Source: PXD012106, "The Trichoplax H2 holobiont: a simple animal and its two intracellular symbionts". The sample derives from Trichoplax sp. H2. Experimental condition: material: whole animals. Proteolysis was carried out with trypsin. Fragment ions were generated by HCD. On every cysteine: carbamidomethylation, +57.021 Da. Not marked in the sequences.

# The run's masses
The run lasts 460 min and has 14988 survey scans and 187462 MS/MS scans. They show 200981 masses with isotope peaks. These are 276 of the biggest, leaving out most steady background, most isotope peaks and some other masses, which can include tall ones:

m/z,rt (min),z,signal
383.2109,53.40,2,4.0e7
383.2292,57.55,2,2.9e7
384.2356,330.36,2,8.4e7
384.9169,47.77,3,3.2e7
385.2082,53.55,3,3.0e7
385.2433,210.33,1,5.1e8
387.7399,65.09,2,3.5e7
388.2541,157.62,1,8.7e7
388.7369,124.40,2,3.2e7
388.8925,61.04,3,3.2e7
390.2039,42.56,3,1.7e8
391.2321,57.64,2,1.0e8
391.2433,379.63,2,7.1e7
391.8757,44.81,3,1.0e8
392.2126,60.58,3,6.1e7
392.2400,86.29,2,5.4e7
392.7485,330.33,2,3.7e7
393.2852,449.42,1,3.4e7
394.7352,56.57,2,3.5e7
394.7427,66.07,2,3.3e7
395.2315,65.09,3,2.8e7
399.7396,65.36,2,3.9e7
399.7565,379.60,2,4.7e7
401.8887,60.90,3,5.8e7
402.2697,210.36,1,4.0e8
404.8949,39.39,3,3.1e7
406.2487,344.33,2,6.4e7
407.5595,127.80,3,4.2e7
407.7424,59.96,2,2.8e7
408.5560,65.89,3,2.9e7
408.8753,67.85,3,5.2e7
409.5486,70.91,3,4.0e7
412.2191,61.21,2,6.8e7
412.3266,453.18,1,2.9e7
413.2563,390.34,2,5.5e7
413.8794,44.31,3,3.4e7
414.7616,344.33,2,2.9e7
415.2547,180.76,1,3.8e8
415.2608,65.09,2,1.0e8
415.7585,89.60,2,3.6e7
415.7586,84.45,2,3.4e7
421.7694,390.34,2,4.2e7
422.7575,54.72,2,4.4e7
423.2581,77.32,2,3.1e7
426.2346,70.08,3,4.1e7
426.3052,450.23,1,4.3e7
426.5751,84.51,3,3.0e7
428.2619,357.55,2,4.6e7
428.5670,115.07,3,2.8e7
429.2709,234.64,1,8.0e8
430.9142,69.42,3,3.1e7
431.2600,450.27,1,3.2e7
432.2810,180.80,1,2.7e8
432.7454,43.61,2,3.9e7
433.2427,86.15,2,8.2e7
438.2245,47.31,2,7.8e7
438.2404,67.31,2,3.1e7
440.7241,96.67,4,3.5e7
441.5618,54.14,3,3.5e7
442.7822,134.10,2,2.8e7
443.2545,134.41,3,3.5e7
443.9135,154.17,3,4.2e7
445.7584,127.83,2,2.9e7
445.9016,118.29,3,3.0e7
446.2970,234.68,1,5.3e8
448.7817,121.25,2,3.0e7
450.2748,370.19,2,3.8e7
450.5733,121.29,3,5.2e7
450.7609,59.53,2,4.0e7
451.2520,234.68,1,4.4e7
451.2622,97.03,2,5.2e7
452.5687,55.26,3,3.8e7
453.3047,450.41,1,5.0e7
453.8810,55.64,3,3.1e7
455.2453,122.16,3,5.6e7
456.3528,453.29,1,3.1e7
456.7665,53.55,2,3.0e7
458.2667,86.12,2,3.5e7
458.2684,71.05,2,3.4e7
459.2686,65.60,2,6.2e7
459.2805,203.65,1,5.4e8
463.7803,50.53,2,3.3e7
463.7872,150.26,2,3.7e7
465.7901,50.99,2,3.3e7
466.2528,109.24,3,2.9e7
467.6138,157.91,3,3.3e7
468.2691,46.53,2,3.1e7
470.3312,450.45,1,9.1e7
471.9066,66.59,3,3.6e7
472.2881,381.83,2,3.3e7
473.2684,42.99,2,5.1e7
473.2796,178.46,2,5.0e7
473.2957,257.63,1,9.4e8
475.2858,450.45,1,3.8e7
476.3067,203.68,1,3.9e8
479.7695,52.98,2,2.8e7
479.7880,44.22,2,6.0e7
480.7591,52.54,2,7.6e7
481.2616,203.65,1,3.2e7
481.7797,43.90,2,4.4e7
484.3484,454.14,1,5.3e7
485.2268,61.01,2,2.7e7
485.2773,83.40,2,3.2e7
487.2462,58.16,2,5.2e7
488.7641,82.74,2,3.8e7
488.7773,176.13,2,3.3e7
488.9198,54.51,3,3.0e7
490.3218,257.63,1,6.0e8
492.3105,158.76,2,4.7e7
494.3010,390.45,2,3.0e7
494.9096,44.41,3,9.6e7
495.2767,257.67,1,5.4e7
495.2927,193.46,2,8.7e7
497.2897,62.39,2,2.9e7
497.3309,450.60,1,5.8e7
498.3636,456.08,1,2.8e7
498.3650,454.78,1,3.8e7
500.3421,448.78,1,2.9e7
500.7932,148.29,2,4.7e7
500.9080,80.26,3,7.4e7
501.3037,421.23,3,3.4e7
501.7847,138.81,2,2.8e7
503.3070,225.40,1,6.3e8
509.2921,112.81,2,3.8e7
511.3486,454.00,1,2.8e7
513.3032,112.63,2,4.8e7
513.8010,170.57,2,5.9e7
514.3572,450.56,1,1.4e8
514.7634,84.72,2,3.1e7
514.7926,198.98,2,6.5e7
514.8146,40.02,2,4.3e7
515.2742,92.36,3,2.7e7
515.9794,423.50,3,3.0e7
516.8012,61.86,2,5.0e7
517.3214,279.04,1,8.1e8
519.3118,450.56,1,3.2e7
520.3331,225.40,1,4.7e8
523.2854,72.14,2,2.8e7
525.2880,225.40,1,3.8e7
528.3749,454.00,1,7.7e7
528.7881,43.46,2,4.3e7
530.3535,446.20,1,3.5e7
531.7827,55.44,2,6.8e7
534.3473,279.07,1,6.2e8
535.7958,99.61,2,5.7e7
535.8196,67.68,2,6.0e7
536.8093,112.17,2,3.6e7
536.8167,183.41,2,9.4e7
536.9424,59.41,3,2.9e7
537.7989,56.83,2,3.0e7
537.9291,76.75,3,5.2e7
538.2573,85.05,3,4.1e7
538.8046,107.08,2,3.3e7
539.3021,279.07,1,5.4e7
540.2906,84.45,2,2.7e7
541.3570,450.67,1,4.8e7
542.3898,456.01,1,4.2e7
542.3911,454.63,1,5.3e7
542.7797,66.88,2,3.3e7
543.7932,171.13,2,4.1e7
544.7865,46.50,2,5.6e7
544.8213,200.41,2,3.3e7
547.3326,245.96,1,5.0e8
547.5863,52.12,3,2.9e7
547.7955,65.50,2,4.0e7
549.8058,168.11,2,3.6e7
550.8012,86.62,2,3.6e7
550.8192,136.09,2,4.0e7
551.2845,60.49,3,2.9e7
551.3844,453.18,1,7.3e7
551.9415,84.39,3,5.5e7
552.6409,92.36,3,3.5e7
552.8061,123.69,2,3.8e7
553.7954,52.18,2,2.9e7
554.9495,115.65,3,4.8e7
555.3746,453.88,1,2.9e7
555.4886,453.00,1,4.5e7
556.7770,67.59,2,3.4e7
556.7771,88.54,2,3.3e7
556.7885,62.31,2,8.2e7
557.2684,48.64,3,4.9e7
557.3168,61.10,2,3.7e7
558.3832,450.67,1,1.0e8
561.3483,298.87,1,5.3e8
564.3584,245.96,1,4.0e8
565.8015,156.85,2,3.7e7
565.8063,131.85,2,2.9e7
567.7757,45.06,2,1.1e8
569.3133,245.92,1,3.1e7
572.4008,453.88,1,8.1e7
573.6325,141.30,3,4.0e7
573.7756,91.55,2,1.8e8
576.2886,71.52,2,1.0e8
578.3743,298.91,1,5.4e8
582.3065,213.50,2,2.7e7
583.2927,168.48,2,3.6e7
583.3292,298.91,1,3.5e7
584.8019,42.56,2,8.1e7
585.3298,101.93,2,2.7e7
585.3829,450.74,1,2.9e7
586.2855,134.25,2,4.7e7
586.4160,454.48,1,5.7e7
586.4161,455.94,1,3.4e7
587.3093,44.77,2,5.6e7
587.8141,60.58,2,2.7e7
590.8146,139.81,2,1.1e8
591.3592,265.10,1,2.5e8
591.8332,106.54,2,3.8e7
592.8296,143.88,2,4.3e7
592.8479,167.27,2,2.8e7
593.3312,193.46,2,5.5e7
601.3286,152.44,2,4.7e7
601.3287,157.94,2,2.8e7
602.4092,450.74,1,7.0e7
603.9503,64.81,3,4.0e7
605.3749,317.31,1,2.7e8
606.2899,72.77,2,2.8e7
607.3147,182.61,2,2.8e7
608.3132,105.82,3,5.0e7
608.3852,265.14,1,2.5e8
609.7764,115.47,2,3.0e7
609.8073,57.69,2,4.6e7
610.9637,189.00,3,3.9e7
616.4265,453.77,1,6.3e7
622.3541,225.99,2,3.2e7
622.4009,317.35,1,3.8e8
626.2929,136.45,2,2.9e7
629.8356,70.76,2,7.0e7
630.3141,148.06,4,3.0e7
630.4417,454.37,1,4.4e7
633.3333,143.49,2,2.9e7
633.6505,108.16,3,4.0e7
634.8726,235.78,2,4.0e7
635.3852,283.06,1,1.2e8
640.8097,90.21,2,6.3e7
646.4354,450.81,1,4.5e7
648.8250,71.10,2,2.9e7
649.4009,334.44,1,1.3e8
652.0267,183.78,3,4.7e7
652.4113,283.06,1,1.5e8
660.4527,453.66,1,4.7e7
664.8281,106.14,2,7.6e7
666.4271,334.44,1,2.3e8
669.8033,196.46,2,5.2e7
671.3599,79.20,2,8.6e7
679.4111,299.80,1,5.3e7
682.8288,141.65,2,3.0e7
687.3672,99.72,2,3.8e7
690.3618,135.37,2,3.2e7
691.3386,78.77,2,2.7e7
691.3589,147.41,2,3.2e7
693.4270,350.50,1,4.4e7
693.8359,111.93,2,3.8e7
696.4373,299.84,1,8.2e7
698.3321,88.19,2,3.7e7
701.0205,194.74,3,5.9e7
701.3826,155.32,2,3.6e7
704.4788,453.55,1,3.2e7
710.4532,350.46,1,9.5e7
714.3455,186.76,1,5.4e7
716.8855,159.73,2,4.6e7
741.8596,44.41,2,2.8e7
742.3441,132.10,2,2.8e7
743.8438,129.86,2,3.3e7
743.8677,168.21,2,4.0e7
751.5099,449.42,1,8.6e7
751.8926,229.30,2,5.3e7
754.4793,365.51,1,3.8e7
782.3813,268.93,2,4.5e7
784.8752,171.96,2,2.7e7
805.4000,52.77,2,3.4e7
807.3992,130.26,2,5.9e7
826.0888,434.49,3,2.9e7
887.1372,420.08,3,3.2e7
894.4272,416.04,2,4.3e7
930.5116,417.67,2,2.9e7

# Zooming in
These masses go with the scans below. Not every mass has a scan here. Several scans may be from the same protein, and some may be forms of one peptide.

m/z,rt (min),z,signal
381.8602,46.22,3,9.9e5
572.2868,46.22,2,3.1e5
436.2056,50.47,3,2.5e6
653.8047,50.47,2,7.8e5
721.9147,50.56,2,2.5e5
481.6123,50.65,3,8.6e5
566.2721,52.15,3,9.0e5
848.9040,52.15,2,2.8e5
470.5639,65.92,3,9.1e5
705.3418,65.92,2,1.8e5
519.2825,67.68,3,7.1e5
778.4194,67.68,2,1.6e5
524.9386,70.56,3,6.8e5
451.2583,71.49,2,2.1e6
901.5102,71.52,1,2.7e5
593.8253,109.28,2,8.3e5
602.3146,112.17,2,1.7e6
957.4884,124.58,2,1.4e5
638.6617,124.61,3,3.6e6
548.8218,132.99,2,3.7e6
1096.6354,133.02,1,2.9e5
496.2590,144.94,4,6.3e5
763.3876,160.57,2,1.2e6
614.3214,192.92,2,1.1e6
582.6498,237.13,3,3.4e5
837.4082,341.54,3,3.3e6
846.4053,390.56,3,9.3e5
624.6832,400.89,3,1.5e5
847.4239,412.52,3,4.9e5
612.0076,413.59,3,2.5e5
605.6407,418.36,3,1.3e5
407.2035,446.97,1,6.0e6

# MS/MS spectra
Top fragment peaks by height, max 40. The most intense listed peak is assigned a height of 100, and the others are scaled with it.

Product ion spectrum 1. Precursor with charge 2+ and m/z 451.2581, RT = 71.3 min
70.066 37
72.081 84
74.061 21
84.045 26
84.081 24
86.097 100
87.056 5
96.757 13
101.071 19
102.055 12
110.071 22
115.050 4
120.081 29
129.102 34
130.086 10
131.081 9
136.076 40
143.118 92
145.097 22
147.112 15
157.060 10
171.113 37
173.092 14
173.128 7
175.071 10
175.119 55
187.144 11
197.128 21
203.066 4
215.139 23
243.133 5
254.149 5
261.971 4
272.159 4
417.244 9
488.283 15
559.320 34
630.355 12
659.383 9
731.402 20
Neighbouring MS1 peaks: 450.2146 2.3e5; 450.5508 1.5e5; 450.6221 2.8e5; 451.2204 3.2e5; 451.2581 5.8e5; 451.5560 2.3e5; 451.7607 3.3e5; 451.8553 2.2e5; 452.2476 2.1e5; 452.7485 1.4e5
Best match: AVTAAALER, 0.99
Fragment ions:
72.081  immonium V
74.061  immonium T
84.045  immonium E-H2O
86.097  immonium L/I
102.055  immonium E
143.118  a2
145.097  int(TA-CO)
171.113  b2
173.092  int(TA)
175.119  y1
215.139  int(LE-CO)
243.133  int(LE)
254.149  b3-H2O
272.159  b3
417.244  y3
488.283  y4
559.320  y5
630.355  y6
731.402  y7

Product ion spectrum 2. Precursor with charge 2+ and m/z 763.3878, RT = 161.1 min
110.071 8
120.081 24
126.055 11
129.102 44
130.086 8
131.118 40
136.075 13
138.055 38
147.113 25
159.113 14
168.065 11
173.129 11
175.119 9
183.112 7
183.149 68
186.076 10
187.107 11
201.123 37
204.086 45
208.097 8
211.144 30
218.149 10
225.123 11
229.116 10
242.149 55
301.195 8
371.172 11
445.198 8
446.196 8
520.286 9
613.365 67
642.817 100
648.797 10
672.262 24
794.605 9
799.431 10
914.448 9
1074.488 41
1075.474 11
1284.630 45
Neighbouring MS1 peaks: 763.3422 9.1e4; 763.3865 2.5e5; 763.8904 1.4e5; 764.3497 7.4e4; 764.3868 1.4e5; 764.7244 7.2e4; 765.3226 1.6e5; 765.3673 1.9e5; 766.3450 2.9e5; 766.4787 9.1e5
Best match: LQPICDADPNALAK, 0.99
Fragment ions:
129.102  y1-H2O
130.086  y1-NH3
147.113  y1
183.149  int(PI-CO)
201.123  y2-NH3
211.144  int(PI)
218.149  y2
225.123  b2-NH3
242.149  b2
371.172  int(PIC)
613.365  y6
642.817  y12^2+
672.262  int(PICDAD)
799.431  y8
914.448  y9
1074.488  y10
1284.630  y12

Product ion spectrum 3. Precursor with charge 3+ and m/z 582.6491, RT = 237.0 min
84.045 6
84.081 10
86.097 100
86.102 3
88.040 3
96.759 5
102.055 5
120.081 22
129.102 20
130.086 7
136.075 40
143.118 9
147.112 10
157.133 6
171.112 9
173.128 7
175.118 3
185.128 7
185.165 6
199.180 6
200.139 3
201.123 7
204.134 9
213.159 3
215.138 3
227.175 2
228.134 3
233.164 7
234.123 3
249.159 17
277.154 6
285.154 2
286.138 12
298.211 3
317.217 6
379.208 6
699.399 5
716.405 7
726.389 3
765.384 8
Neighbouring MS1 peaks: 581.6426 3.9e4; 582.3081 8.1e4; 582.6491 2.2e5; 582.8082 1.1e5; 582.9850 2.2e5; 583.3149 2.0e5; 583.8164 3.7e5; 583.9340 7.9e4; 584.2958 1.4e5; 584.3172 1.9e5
Best match: LYELDGLKDGPIDLGK, 0.90
Fragment ions:
84.045  immonium E-H2O
84.081  immonium K-NH3
86.097  immonium L/I
88.040  immonium D
102.055  immonium E
129.102  y1-H2O
130.086  y1-NH3
136.075  immonium Y
143.118  int(GL-CO)
147.112  y1
171.112  int(GL)
204.134  y2
249.159  a2
277.154  b2
286.138  int(LDG)
317.217  y3
699.399  y7
726.389  y14-H2O^2+

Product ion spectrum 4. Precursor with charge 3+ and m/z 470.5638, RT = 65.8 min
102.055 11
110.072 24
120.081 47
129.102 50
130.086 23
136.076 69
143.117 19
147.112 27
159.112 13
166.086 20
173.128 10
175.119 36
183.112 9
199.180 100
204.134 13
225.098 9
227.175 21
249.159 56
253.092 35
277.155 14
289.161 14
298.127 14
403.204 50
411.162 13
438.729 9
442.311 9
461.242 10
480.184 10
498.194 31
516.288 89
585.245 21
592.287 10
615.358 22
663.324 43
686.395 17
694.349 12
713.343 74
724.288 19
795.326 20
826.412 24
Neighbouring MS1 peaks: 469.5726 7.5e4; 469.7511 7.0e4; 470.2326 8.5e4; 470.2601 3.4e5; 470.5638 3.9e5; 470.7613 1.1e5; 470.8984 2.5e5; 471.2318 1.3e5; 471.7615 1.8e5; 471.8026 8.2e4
Best match: SAHDSPEAVLNNR, 0.99
Fragment ions:
102.055  immonium E
110.072  immonium H
175.119  y1
289.161  y2
298.127  b6^2+
403.204  y3
411.162  b4
480.184  b5-H2O
498.194  b5
516.288  y4
615.358  y5
686.395  y6
724.288  b7
795.326  b8

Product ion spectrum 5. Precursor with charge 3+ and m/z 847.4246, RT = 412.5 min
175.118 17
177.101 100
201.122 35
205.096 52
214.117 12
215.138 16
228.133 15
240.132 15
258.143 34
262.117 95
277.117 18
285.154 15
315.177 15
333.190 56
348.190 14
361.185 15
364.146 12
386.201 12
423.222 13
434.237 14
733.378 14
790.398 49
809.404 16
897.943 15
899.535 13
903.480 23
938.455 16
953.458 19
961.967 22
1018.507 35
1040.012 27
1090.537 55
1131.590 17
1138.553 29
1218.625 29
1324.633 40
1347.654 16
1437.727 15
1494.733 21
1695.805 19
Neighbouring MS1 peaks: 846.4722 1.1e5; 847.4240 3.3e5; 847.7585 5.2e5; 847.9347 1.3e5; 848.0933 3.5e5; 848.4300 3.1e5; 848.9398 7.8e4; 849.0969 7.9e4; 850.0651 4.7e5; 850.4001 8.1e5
Best match: GFGVTGVQVEELWSLEKEEFEK, 0.99
Fragment ions:
177.101  a2
201.122  int(VT)
205.096  b2
228.133  int(VQ)
258.143  y2-H2O
262.117  b3
277.117  int(EF)
285.154  int(GVQ)
333.190  a4
361.185  b4
386.201  int(TGVQ)
423.222  y3
809.404  y6
897.943  y14^2+
938.455  y7
953.458  y15-NH3^2+
961.967  y15^2+
1040.012  y17^2+
1090.537  y18^2+
1138.553  y9
1324.633  y10
1437.727  y11
1695.805  y13

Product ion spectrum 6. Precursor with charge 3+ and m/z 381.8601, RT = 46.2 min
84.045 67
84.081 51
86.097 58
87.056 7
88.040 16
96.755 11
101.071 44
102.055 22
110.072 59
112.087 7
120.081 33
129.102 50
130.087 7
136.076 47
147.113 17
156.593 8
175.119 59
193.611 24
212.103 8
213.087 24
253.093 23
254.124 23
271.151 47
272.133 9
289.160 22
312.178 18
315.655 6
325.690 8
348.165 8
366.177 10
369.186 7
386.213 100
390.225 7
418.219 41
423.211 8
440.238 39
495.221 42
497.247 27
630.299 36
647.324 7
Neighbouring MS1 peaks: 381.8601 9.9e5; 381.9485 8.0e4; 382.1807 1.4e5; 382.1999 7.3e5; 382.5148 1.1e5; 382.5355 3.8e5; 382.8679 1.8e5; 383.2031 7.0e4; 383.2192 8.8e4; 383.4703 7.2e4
Best match: NRFPDQPNR, 0.99
Fragment ions:
84.045  immonium Q-NH3
87.056  a1
88.040  immonium D
101.071  immonium Q
112.087  immonium R-NH3
120.081  immonium F
175.119  y1
193.611  y3^2+
212.103  int(PN)
213.087  int(PD)
254.124  b2-NH3
271.151  b2
272.133  y2-NH3
289.160  y2
315.655  b5^2+
369.186  y3-NH3
386.213  y3
390.225  a3
418.219  b3
497.247  y4-NH3
630.299  b5

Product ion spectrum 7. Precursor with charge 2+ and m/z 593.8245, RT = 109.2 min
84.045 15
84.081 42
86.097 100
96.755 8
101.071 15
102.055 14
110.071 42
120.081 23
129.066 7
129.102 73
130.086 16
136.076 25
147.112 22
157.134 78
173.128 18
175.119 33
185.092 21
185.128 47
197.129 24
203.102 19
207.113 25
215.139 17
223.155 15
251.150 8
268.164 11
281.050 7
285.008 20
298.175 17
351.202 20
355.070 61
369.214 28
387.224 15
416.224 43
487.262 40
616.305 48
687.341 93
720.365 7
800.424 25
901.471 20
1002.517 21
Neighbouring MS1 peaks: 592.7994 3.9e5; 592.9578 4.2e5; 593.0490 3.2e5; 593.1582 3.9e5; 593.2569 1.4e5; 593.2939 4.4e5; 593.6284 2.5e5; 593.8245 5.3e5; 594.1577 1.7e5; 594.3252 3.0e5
Best match: AITTLAEAPSGR, 0.99
Fragment ions:
84.045  immonium E-H2O
86.097  immonium L/I
102.055  immonium E
157.134  a2
175.119  y1
185.092  int(PS)
185.128  b2
197.129  int(IT-H2O)
203.102  int(TT)
215.139  int(IT)
268.164  b3-H2O
369.214  b4-H2O
387.224  b4
416.224  y4
487.262  y5
616.305  y6
687.341  y7
800.424  y8
901.471  y9
1002.517  y10

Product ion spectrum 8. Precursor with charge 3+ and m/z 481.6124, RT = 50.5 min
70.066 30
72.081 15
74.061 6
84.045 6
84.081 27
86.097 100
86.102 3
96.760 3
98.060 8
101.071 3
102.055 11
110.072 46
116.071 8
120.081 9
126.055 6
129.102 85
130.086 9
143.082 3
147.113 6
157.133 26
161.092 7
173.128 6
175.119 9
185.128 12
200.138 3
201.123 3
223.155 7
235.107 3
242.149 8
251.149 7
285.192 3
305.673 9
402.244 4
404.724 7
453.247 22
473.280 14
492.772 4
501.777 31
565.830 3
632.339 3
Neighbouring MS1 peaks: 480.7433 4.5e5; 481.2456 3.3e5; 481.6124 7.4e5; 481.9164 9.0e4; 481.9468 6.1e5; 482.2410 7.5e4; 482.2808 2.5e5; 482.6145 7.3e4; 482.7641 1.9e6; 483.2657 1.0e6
Best match: LAGAKPPPTHAINR, 0.99
Fragment ions:
70.066  immonium P
74.061  immonium T
84.081  immonium K-NH3
86.097  immonium L/I
110.072  immonium H
157.133  a2
175.119  y1
185.128  b2
200.138  int(AK)
242.149  b3
305.673  y5^2+
402.244  y3
404.724  y7^2+
453.247  y8^2+
473.280  y4
492.772  y9-H2O^2+
501.777  y9^2+

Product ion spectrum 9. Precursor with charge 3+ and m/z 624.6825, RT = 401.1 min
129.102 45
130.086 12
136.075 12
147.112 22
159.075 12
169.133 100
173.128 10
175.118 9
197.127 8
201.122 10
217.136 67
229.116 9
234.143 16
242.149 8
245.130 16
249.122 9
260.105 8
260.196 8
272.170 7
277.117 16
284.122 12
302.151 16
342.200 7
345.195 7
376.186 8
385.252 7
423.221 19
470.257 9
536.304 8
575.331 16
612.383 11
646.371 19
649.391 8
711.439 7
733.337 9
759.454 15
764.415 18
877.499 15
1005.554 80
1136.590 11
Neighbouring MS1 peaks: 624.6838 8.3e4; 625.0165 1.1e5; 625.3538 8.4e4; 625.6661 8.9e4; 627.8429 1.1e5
Best match: DAQKELLDKELELLSK, 0.60; else other, 0.40
Fragment ions:
129.102  y1-H2O
130.086  y1-NH3
147.112  y1
159.075  a2
234.143  y2

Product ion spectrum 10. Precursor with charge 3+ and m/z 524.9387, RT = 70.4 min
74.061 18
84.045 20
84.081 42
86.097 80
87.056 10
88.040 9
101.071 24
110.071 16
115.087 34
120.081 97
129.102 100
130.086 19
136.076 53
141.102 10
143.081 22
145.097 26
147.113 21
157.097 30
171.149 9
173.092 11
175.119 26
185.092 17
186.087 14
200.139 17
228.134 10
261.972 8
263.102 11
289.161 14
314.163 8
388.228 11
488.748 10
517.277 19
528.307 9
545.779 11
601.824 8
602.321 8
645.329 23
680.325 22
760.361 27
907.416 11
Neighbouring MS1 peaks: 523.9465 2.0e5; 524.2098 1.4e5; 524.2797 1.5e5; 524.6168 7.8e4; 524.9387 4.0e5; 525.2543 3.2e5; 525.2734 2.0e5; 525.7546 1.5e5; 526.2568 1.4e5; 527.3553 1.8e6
Best match: SPANINPAKPDGYTK, 0.90
Fragment ions:
74.061  y1^2+
84.081  immonium K-NH3
86.097  immonium L/I
87.056  immonium N
88.040  immonium D
129.102  y1-H2O
130.086  y1-NH3
136.076  immonium Y
147.113  y1
157.097  a2
185.092  b2
228.134  a3
545.779  y10^2+
602.321  y11^2+
680.325  y6

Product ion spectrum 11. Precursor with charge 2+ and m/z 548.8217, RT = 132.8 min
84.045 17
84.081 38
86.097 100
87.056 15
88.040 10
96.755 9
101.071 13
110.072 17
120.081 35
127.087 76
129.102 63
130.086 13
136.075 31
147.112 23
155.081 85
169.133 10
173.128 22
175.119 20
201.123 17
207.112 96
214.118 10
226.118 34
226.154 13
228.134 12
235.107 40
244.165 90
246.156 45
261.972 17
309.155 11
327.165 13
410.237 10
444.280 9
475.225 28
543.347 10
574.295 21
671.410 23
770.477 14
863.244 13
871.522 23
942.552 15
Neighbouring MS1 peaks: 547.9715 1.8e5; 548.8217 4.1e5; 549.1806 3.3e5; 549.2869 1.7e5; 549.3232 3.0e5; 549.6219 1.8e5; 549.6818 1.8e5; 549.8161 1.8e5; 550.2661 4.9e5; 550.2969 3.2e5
Best match: GPATVQVSIPK, 0.99
Fragment ions:
84.045  immonium Q-NH3
84.081  immonium K-NH3
86.097  immonium L/I
101.071  immonium Q
127.087  a2
129.102  y1-H2O
130.086  y1-NH3
147.112  y1
155.081  b2
173.128  int(TV-CO)
201.123  int(TV)
226.118  b3
226.154  y2-H2O
228.134  int(VQ)
244.165  y2
309.155  b4-H2O
327.165  b4
444.280  y4
543.347  y5
671.410  y6
770.477  y7
871.522  y8
942.552  y9

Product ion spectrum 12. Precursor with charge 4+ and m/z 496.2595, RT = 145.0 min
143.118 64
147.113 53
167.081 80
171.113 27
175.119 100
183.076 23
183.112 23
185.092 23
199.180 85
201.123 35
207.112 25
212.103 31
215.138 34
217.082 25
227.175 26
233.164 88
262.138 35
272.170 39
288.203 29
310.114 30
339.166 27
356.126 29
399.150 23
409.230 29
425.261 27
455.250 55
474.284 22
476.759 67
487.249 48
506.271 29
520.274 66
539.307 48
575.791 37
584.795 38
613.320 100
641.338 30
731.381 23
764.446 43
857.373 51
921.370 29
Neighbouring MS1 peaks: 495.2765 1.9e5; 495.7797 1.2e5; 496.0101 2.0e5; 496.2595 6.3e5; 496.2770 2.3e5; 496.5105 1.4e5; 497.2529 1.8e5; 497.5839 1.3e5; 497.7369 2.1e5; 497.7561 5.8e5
Best match: EATDLGLIESPNKPFHGR with an M+1 precursor, 0.90
Fragment ions:
175.119  y1
183.076  b2-H2O
399.150  b4-H2O
476.759  y8^2+
520.274  y9^2+
575.791  y10-H2O^2+
584.795  y10^2+
613.320  y5
641.338  y11^2+

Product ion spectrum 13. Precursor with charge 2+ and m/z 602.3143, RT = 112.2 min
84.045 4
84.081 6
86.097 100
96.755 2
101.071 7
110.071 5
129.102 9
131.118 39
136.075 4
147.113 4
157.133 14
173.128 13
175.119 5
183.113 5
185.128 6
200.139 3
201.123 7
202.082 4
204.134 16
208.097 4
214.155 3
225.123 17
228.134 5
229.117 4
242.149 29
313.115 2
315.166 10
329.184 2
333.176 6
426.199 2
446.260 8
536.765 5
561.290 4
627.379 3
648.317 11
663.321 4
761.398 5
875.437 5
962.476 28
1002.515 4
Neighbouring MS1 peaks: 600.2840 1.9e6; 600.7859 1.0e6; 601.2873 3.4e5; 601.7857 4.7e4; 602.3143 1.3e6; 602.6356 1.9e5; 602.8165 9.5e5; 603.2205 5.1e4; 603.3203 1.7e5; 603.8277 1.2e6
Best match: LQSNLSDLEGK, 0.99
Fragment ions:
84.045  immonium E-H2O
84.081  immonium K-NH3
86.097  immonium L/I
101.071  immonium Q
129.102  y1-H2O
147.113  y1
173.128  int(LS-CO)
183.113  int(LS-H2O)
200.139  int(NL-CO)
201.123  int(LS)
202.082  int(SN)
204.134  y2
214.155  a2
225.123  b2-NH3
228.134  int(NL)
229.117  int(DL)
242.149  b2
315.166  y3-H2O
329.184  b3
333.176  y3
426.199  b4-NH3
446.260  y4
536.765  y10-H2O^2+
561.290  y5
648.317  y6
761.398  y7
875.437  y8
962.476  y9

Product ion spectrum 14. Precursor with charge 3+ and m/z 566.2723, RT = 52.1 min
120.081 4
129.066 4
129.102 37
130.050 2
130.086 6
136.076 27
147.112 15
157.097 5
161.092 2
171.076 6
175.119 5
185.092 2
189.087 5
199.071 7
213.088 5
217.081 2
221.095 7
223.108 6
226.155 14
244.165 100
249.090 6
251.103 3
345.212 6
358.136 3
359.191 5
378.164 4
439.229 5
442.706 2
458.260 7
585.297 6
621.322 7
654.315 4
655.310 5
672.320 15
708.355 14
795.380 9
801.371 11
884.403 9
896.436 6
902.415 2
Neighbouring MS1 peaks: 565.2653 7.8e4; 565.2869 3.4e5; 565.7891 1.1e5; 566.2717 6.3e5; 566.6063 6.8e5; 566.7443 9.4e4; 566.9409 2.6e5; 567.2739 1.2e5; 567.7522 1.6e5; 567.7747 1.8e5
Best match: KVNNESETSSYVDPK, 0.99
Fragment ions:
129.102  y1-H2O
130.086  y1-NH3
136.076  immonium Y
147.112  y1
161.092  int(TS-CO)
171.076  int(TS-H2O)
185.092  int(DP-CO)
189.087  int(TS)
199.071  int(ES-H2O)
213.088  int(DP)
217.081  int(ES)
223.108  int(SY-CO)
226.155  y2-H2O
244.165  y2
251.103  int(SY)
358.136  int(NNE)
359.191  y3
378.164  int(YVD)
439.229  b4-NH3
442.706  b8-H2O^2+
458.260  y4
585.297  b5
621.322  y5
654.315  b6-H2O
708.355  y6
795.380  y7
801.371  b7
884.403  b8-H2O
896.436  y8
902.415  b8

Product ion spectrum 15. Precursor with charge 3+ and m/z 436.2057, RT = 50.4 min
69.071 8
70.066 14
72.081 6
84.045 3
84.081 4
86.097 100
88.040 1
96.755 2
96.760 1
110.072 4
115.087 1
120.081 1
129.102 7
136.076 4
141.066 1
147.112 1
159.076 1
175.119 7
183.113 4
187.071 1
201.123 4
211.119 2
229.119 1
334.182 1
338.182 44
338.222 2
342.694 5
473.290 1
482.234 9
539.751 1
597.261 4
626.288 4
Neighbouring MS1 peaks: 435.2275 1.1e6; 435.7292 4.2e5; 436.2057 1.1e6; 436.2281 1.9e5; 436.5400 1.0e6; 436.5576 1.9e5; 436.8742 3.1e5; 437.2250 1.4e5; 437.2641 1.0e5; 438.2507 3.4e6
Best match: IDDARPGEDYR, 0.98
Fragment ions:
70.066  immonium P
84.045  immonium E-H2O
86.097  immonium L/I
88.040  immonium D
136.076  immonium Y
159.076  int(DA-CO)
175.119  y1
187.071  int(DA)
201.123  a2
229.119  b2
338.182  y2
482.234  y8^2+
539.751  y9^2+
597.261  y10^2+

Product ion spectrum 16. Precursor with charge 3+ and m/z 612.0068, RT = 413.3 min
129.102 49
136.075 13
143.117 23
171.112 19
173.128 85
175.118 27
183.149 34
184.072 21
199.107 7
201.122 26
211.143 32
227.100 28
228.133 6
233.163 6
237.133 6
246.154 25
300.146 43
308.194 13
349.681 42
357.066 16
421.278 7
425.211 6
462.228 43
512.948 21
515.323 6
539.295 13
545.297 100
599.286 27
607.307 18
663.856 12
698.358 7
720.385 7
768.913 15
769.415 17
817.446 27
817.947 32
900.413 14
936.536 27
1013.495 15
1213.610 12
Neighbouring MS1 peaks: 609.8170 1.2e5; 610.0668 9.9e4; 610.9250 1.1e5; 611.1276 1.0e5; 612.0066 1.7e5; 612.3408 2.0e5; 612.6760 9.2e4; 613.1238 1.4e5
Best match: SIPPLISLLSDVHSEAR, 0.99
Fragment ions:
173.128  a2
175.118  y1
183.149  int(IP-CO)
201.122  b2
211.143  int(IP)
237.133  int(VH)
246.154  y2
300.146  y5^2+
308.194  int(IPP)
349.681  y6^2+
421.278  int(IPPL)
462.228  y4
512.948  y14^3+
545.297  y15^3+
599.286  y5
607.307  y11^2+
663.856  y12^2+
698.358  y6
720.385  y13^2+
768.913  y14^2+
769.415  y14^2+ isotope
817.446  y15^2+
817.947  y15^2+ isotope
900.413  y8
1013.495  y9
1213.610  y11

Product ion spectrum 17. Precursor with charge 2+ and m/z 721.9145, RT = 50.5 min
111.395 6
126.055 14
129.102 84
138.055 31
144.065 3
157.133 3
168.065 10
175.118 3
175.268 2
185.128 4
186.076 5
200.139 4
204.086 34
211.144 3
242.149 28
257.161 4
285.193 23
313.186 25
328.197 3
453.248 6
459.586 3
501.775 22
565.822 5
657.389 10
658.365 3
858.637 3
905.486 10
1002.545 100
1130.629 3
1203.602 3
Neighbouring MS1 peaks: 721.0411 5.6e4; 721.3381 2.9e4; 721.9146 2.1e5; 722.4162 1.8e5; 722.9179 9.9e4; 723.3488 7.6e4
The same neutral mass as scan 8, in a different charge state and at about the same time. Recurring here: that scan's b2, b3, y1, y8^2+ and y9^2+.
Best match: LAGAKPPPTHAINR, 0.90
Fragment ions:
157.133  a2
175.118  y1
185.128  b2
200.139  int(AK)
242.149  b3
257.161  int(GAK)
285.193  a4
313.186  b4
328.197  int(AGAK)
453.248  y8^2+
501.775  y9^2+
565.822  y10^2+
905.486  y8
1002.545  y9
1130.629  y10

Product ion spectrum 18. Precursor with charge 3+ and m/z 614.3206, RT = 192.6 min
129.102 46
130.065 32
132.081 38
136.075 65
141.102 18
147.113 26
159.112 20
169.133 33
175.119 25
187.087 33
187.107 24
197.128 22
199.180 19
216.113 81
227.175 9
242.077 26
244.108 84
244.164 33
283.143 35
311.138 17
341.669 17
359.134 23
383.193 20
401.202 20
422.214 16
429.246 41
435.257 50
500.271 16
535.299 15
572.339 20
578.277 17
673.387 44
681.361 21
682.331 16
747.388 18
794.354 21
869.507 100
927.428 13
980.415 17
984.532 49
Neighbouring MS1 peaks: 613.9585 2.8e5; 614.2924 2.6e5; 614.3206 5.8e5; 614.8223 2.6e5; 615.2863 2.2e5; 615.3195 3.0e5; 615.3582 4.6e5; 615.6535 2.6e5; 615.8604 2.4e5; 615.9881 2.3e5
Best match: not identified
A peptide near this m/z would explain some peaks: VSVDVVNFGEDTSNTEK [z=3] - y1 147.113, b2 187.107, b4 401.202, b5 500.271, y5 578.277, y7 794.354, y9 980.415

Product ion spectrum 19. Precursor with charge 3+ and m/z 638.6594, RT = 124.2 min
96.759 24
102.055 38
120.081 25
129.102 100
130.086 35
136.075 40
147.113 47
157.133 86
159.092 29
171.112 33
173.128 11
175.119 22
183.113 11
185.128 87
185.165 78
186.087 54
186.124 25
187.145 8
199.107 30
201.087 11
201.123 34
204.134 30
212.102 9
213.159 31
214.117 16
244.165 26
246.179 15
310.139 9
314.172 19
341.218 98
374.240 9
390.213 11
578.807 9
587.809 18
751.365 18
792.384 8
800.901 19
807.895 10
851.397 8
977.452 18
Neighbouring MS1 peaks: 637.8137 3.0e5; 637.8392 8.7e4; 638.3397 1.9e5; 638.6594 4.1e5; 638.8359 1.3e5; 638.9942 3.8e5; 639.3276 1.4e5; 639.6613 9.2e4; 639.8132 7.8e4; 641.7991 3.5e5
Best match: IAEVETDGNDRPLYPPK, 0.90
Fragment ions:
102.055  immonium E
129.102  y1-H2O
130.086  y1-NH3
136.075  immonium Y
147.113  y1
157.133  a2
171.112  y3^2+
185.128  b2
201.087  int(AE)
244.165  y2
314.172  b3
341.218  y3
578.807  y10^2+
751.365  y13^2+
792.384  y14-NH3^2+
800.901  y14^2+

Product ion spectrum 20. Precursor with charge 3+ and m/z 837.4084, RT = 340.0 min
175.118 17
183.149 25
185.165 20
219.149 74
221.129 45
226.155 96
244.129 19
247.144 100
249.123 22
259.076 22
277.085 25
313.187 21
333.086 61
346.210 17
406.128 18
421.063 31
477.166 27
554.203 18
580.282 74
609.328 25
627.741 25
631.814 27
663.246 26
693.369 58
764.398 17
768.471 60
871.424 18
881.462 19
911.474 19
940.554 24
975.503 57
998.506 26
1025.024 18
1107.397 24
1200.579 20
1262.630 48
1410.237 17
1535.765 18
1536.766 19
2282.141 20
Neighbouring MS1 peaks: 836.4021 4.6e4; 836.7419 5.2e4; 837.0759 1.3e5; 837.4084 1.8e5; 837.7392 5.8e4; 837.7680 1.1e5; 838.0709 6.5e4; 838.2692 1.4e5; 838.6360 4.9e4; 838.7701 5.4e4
Best match: unidentified

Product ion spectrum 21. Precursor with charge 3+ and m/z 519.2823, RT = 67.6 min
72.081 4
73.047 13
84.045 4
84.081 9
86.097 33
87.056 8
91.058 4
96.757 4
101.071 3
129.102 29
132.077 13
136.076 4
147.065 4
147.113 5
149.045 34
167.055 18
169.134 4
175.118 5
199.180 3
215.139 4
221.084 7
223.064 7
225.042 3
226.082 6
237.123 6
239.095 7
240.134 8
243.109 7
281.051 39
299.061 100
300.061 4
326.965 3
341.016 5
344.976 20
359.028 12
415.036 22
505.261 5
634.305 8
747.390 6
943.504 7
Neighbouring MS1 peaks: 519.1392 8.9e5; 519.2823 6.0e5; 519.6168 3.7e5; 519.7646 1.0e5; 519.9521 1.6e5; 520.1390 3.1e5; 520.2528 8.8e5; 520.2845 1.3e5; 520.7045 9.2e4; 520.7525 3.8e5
Best match: NQIEKPVIETQEK, 0.99
Fragment ions:
72.081  immonium V
84.045  immonium E-H2O
84.081  immonium K-NH3
86.097  immonium L/I
87.056  a1
101.071  immonium Q
129.102  y1-H2O
147.113  y1
226.082  b2-NH3
243.109  b2
505.261  y4
634.305  y5
747.390  y6
943.504  y8

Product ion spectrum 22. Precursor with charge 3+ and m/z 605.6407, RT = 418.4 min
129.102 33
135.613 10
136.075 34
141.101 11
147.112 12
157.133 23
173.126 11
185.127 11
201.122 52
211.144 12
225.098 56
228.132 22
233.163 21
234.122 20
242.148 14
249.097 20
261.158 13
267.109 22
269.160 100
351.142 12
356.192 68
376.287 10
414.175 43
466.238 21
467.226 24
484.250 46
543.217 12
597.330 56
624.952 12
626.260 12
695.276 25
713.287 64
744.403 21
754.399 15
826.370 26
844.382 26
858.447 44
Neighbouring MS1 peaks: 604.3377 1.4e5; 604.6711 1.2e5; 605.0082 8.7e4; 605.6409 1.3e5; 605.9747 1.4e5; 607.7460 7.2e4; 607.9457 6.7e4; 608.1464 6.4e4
Best match: EHFETSLLNFLQSHL, 0.99
Fragment ions:
173.126  int(SL-CO)
201.122  int(SL)
225.098  int(SH)
228.132  int(LN)
233.163  int(FL-CO)
242.148  int(LQ)
249.097  b2-H2O
261.158  int(FL)
267.109  b2
269.160  y2
356.192  y3
414.175  b3
466.238  y4-H2O
467.226  y4-NH3
484.250  y4
543.217  b4
597.330  y5
626.260  b5-H2O
713.287  b6-H2O
744.403  y6
826.370  b7-H2O
844.382  b7
858.447  y7

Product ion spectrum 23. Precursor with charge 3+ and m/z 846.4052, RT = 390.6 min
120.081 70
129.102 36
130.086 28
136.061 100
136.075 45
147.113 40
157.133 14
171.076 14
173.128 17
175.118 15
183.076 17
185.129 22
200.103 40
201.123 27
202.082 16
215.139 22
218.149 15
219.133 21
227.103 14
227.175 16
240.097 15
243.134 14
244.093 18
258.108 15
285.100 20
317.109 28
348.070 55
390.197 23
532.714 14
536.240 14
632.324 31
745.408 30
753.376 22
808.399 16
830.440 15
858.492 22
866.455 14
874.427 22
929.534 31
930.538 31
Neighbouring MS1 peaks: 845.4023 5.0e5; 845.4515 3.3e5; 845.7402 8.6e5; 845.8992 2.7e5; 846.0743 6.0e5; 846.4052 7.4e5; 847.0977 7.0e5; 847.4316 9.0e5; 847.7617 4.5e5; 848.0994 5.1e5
Best match: GLHMWSQETSIASNELSNEYIK, 0.60; else other, 0.40
Fragment ions:
129.102  y1-H2O
130.086  y1-NH3
136.075  immonium Y
147.113  y1
753.376  y6
866.455  y7

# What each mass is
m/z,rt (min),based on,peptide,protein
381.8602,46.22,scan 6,NRFPDQPNR,Uncharacterized protein (B3RU11)
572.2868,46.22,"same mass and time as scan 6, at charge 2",NRFPDQPNR,Uncharacterized protein (B3RU11)
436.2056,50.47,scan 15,IDDARPGEDYR,K Homology domain-containing protein (B3S810)
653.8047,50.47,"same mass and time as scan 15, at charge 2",IDDARPGEDYR,K Homology domain-containing protein (B3S810)
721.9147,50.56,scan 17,LAGAKPPPTHAINR,Solute carrier family 23 member 2 (B3S071)
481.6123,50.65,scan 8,LAGAKPPPTHAINR,Solute carrier family 23 member 2 (B3S071)
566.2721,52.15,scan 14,KVNNESETSSYVDPK,Uncharacterized protein (B3RU11)
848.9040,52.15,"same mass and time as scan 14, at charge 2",KVNNESETSSYVDPK,Uncharacterized protein (B3RU11)
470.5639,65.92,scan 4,SAHDSPEAVLNNR,RNA-binding protein 26 (B3RXN0)
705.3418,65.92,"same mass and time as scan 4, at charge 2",SAHDSPEAVLNNR,RNA-binding protein 26 (B3RXN0)
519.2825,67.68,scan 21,NQIEKPVIETQEK,Spliceosome-associated protein CWC27 homolog (B3S110)
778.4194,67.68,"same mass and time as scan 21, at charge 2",NQIEKPVIETQEK,Spliceosome-associated protein CWC27 homolog (B3S110)
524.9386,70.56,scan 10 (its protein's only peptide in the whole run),SPANINPAKPDGYTK,Uncharacterized protein (B3RRD6) (rests on one peptide)
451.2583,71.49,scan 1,AVTAAALER,Ubiquitin carboxyl-terminal hydrolase (B3SA37)
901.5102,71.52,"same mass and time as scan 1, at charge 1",AVTAAALER,Ubiquitin carboxyl-terminal hydrolase (B3SA37)
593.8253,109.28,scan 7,AITTLAEAPSGR,Condensin complex subunit 1 C-terminal domain-containing protein (B3RKQ2)
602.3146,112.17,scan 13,LQSNLSDLEGK,Ubiquitin carboxyl-terminal hydrolase (B3SA37)
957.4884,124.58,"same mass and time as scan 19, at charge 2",IAEVETDGNDRPLYPPK,Spliceosome-associated protein CWC27 homolog (B3S110)
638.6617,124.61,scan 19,IAEVETDGNDRPLYPPK,Spliceosome-associated protein CWC27 homolog (B3S110)
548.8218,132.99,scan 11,GPATVQVSIPK,K Homology domain-containing protein (B3S810)
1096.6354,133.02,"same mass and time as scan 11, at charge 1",GPATVQVSIPK,K Homology domain-containing protein (B3S810)
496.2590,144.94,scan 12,EATDLGLIESPNKPFHGR with an M+1 precursor,RNA-binding protein 26 (B3RXN0)
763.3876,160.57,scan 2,LQPICDADPNALAK,RNA-binding protein 26 (B3RXN0)
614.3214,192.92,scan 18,unknown,-
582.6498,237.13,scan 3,LYELDGLKDGPIDLGK,Ubiquitin carboxyl-terminal hydrolase (B3SA37)
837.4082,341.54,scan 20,unknown,-
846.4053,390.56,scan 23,GLHMWSQETSIASNELSNEYIK (uncertain),"Solute carrier family 23 member 2 (B3S071), if the peptide is right"
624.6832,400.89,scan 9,DAQKELLDKELELLSK (uncertain),"RNA-binding protein 26 (B3RXN0), if the peptide is right"
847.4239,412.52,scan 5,GFGVTGVQVEELWSLEKEEFEK,Ubiquitin carboxyl-terminal hydrolase (B3SA37)
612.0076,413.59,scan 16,SIPPLISLLSDVHSEAR,Condensin complex subunit 1 C-terminal domain-containing protein (B3RKQ2)
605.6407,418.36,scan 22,EHFETSLLNFLQSHL,Uncharacterized protein (B3RU11)
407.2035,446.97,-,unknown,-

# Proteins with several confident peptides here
- Scans 1, 3, 5 and 13: 4 peptides of Ubiquitin carboxyl-terminal hydrolase (TRIADDRAFT_50992, B3SA37, Trichoplax adhaerens). These scans cover residues 26-47, 174-189, 236-246 and 331-339 of its 358 residues.
- Scans 2, 4 and 12: 3 peptides of RNA-binding protein 26 (TRIADDRAFT_56265, B3RXN0, Trichoplax adhaerens). These scans cover residues 55-68, 511-523 and 700-717 of its 891 residues. Scan 9 may belong here too.
- Scans 6, 14 and 22: 3 peptides of Uncharacterized protein (TRIADDRAFT_24254, B3RU11, Trichoplax adhaerens). These scans cover residues 191-205, 797-805 and 855-869 of its 869 residues.
- Scans 7 and 16: 2 peptides of Condensin complex subunit 1 C-terminal domain-containing protein (TRIADDRAFT_63484, B3RKQ2, Trichoplax adhaerens). These scans cover residues 301-317 and 323-334 of its 371 residues.
- Scans 11 and 15: 2 peptides of K Homology domain-containing protein (TRIADDRAFT_30852, B3S810, Trichoplax adhaerens). These scans cover residues 20-30 and 57-67 of its 97 residues.
- Scans 19 and 21: 2 peptides of Spliceosome-associated protein CWC27 homolog (TRIADDRAFT_27830, B3S110, Trichoplax adhaerens). These scans cover residues 144-160 and 280-292 of its 442 residues.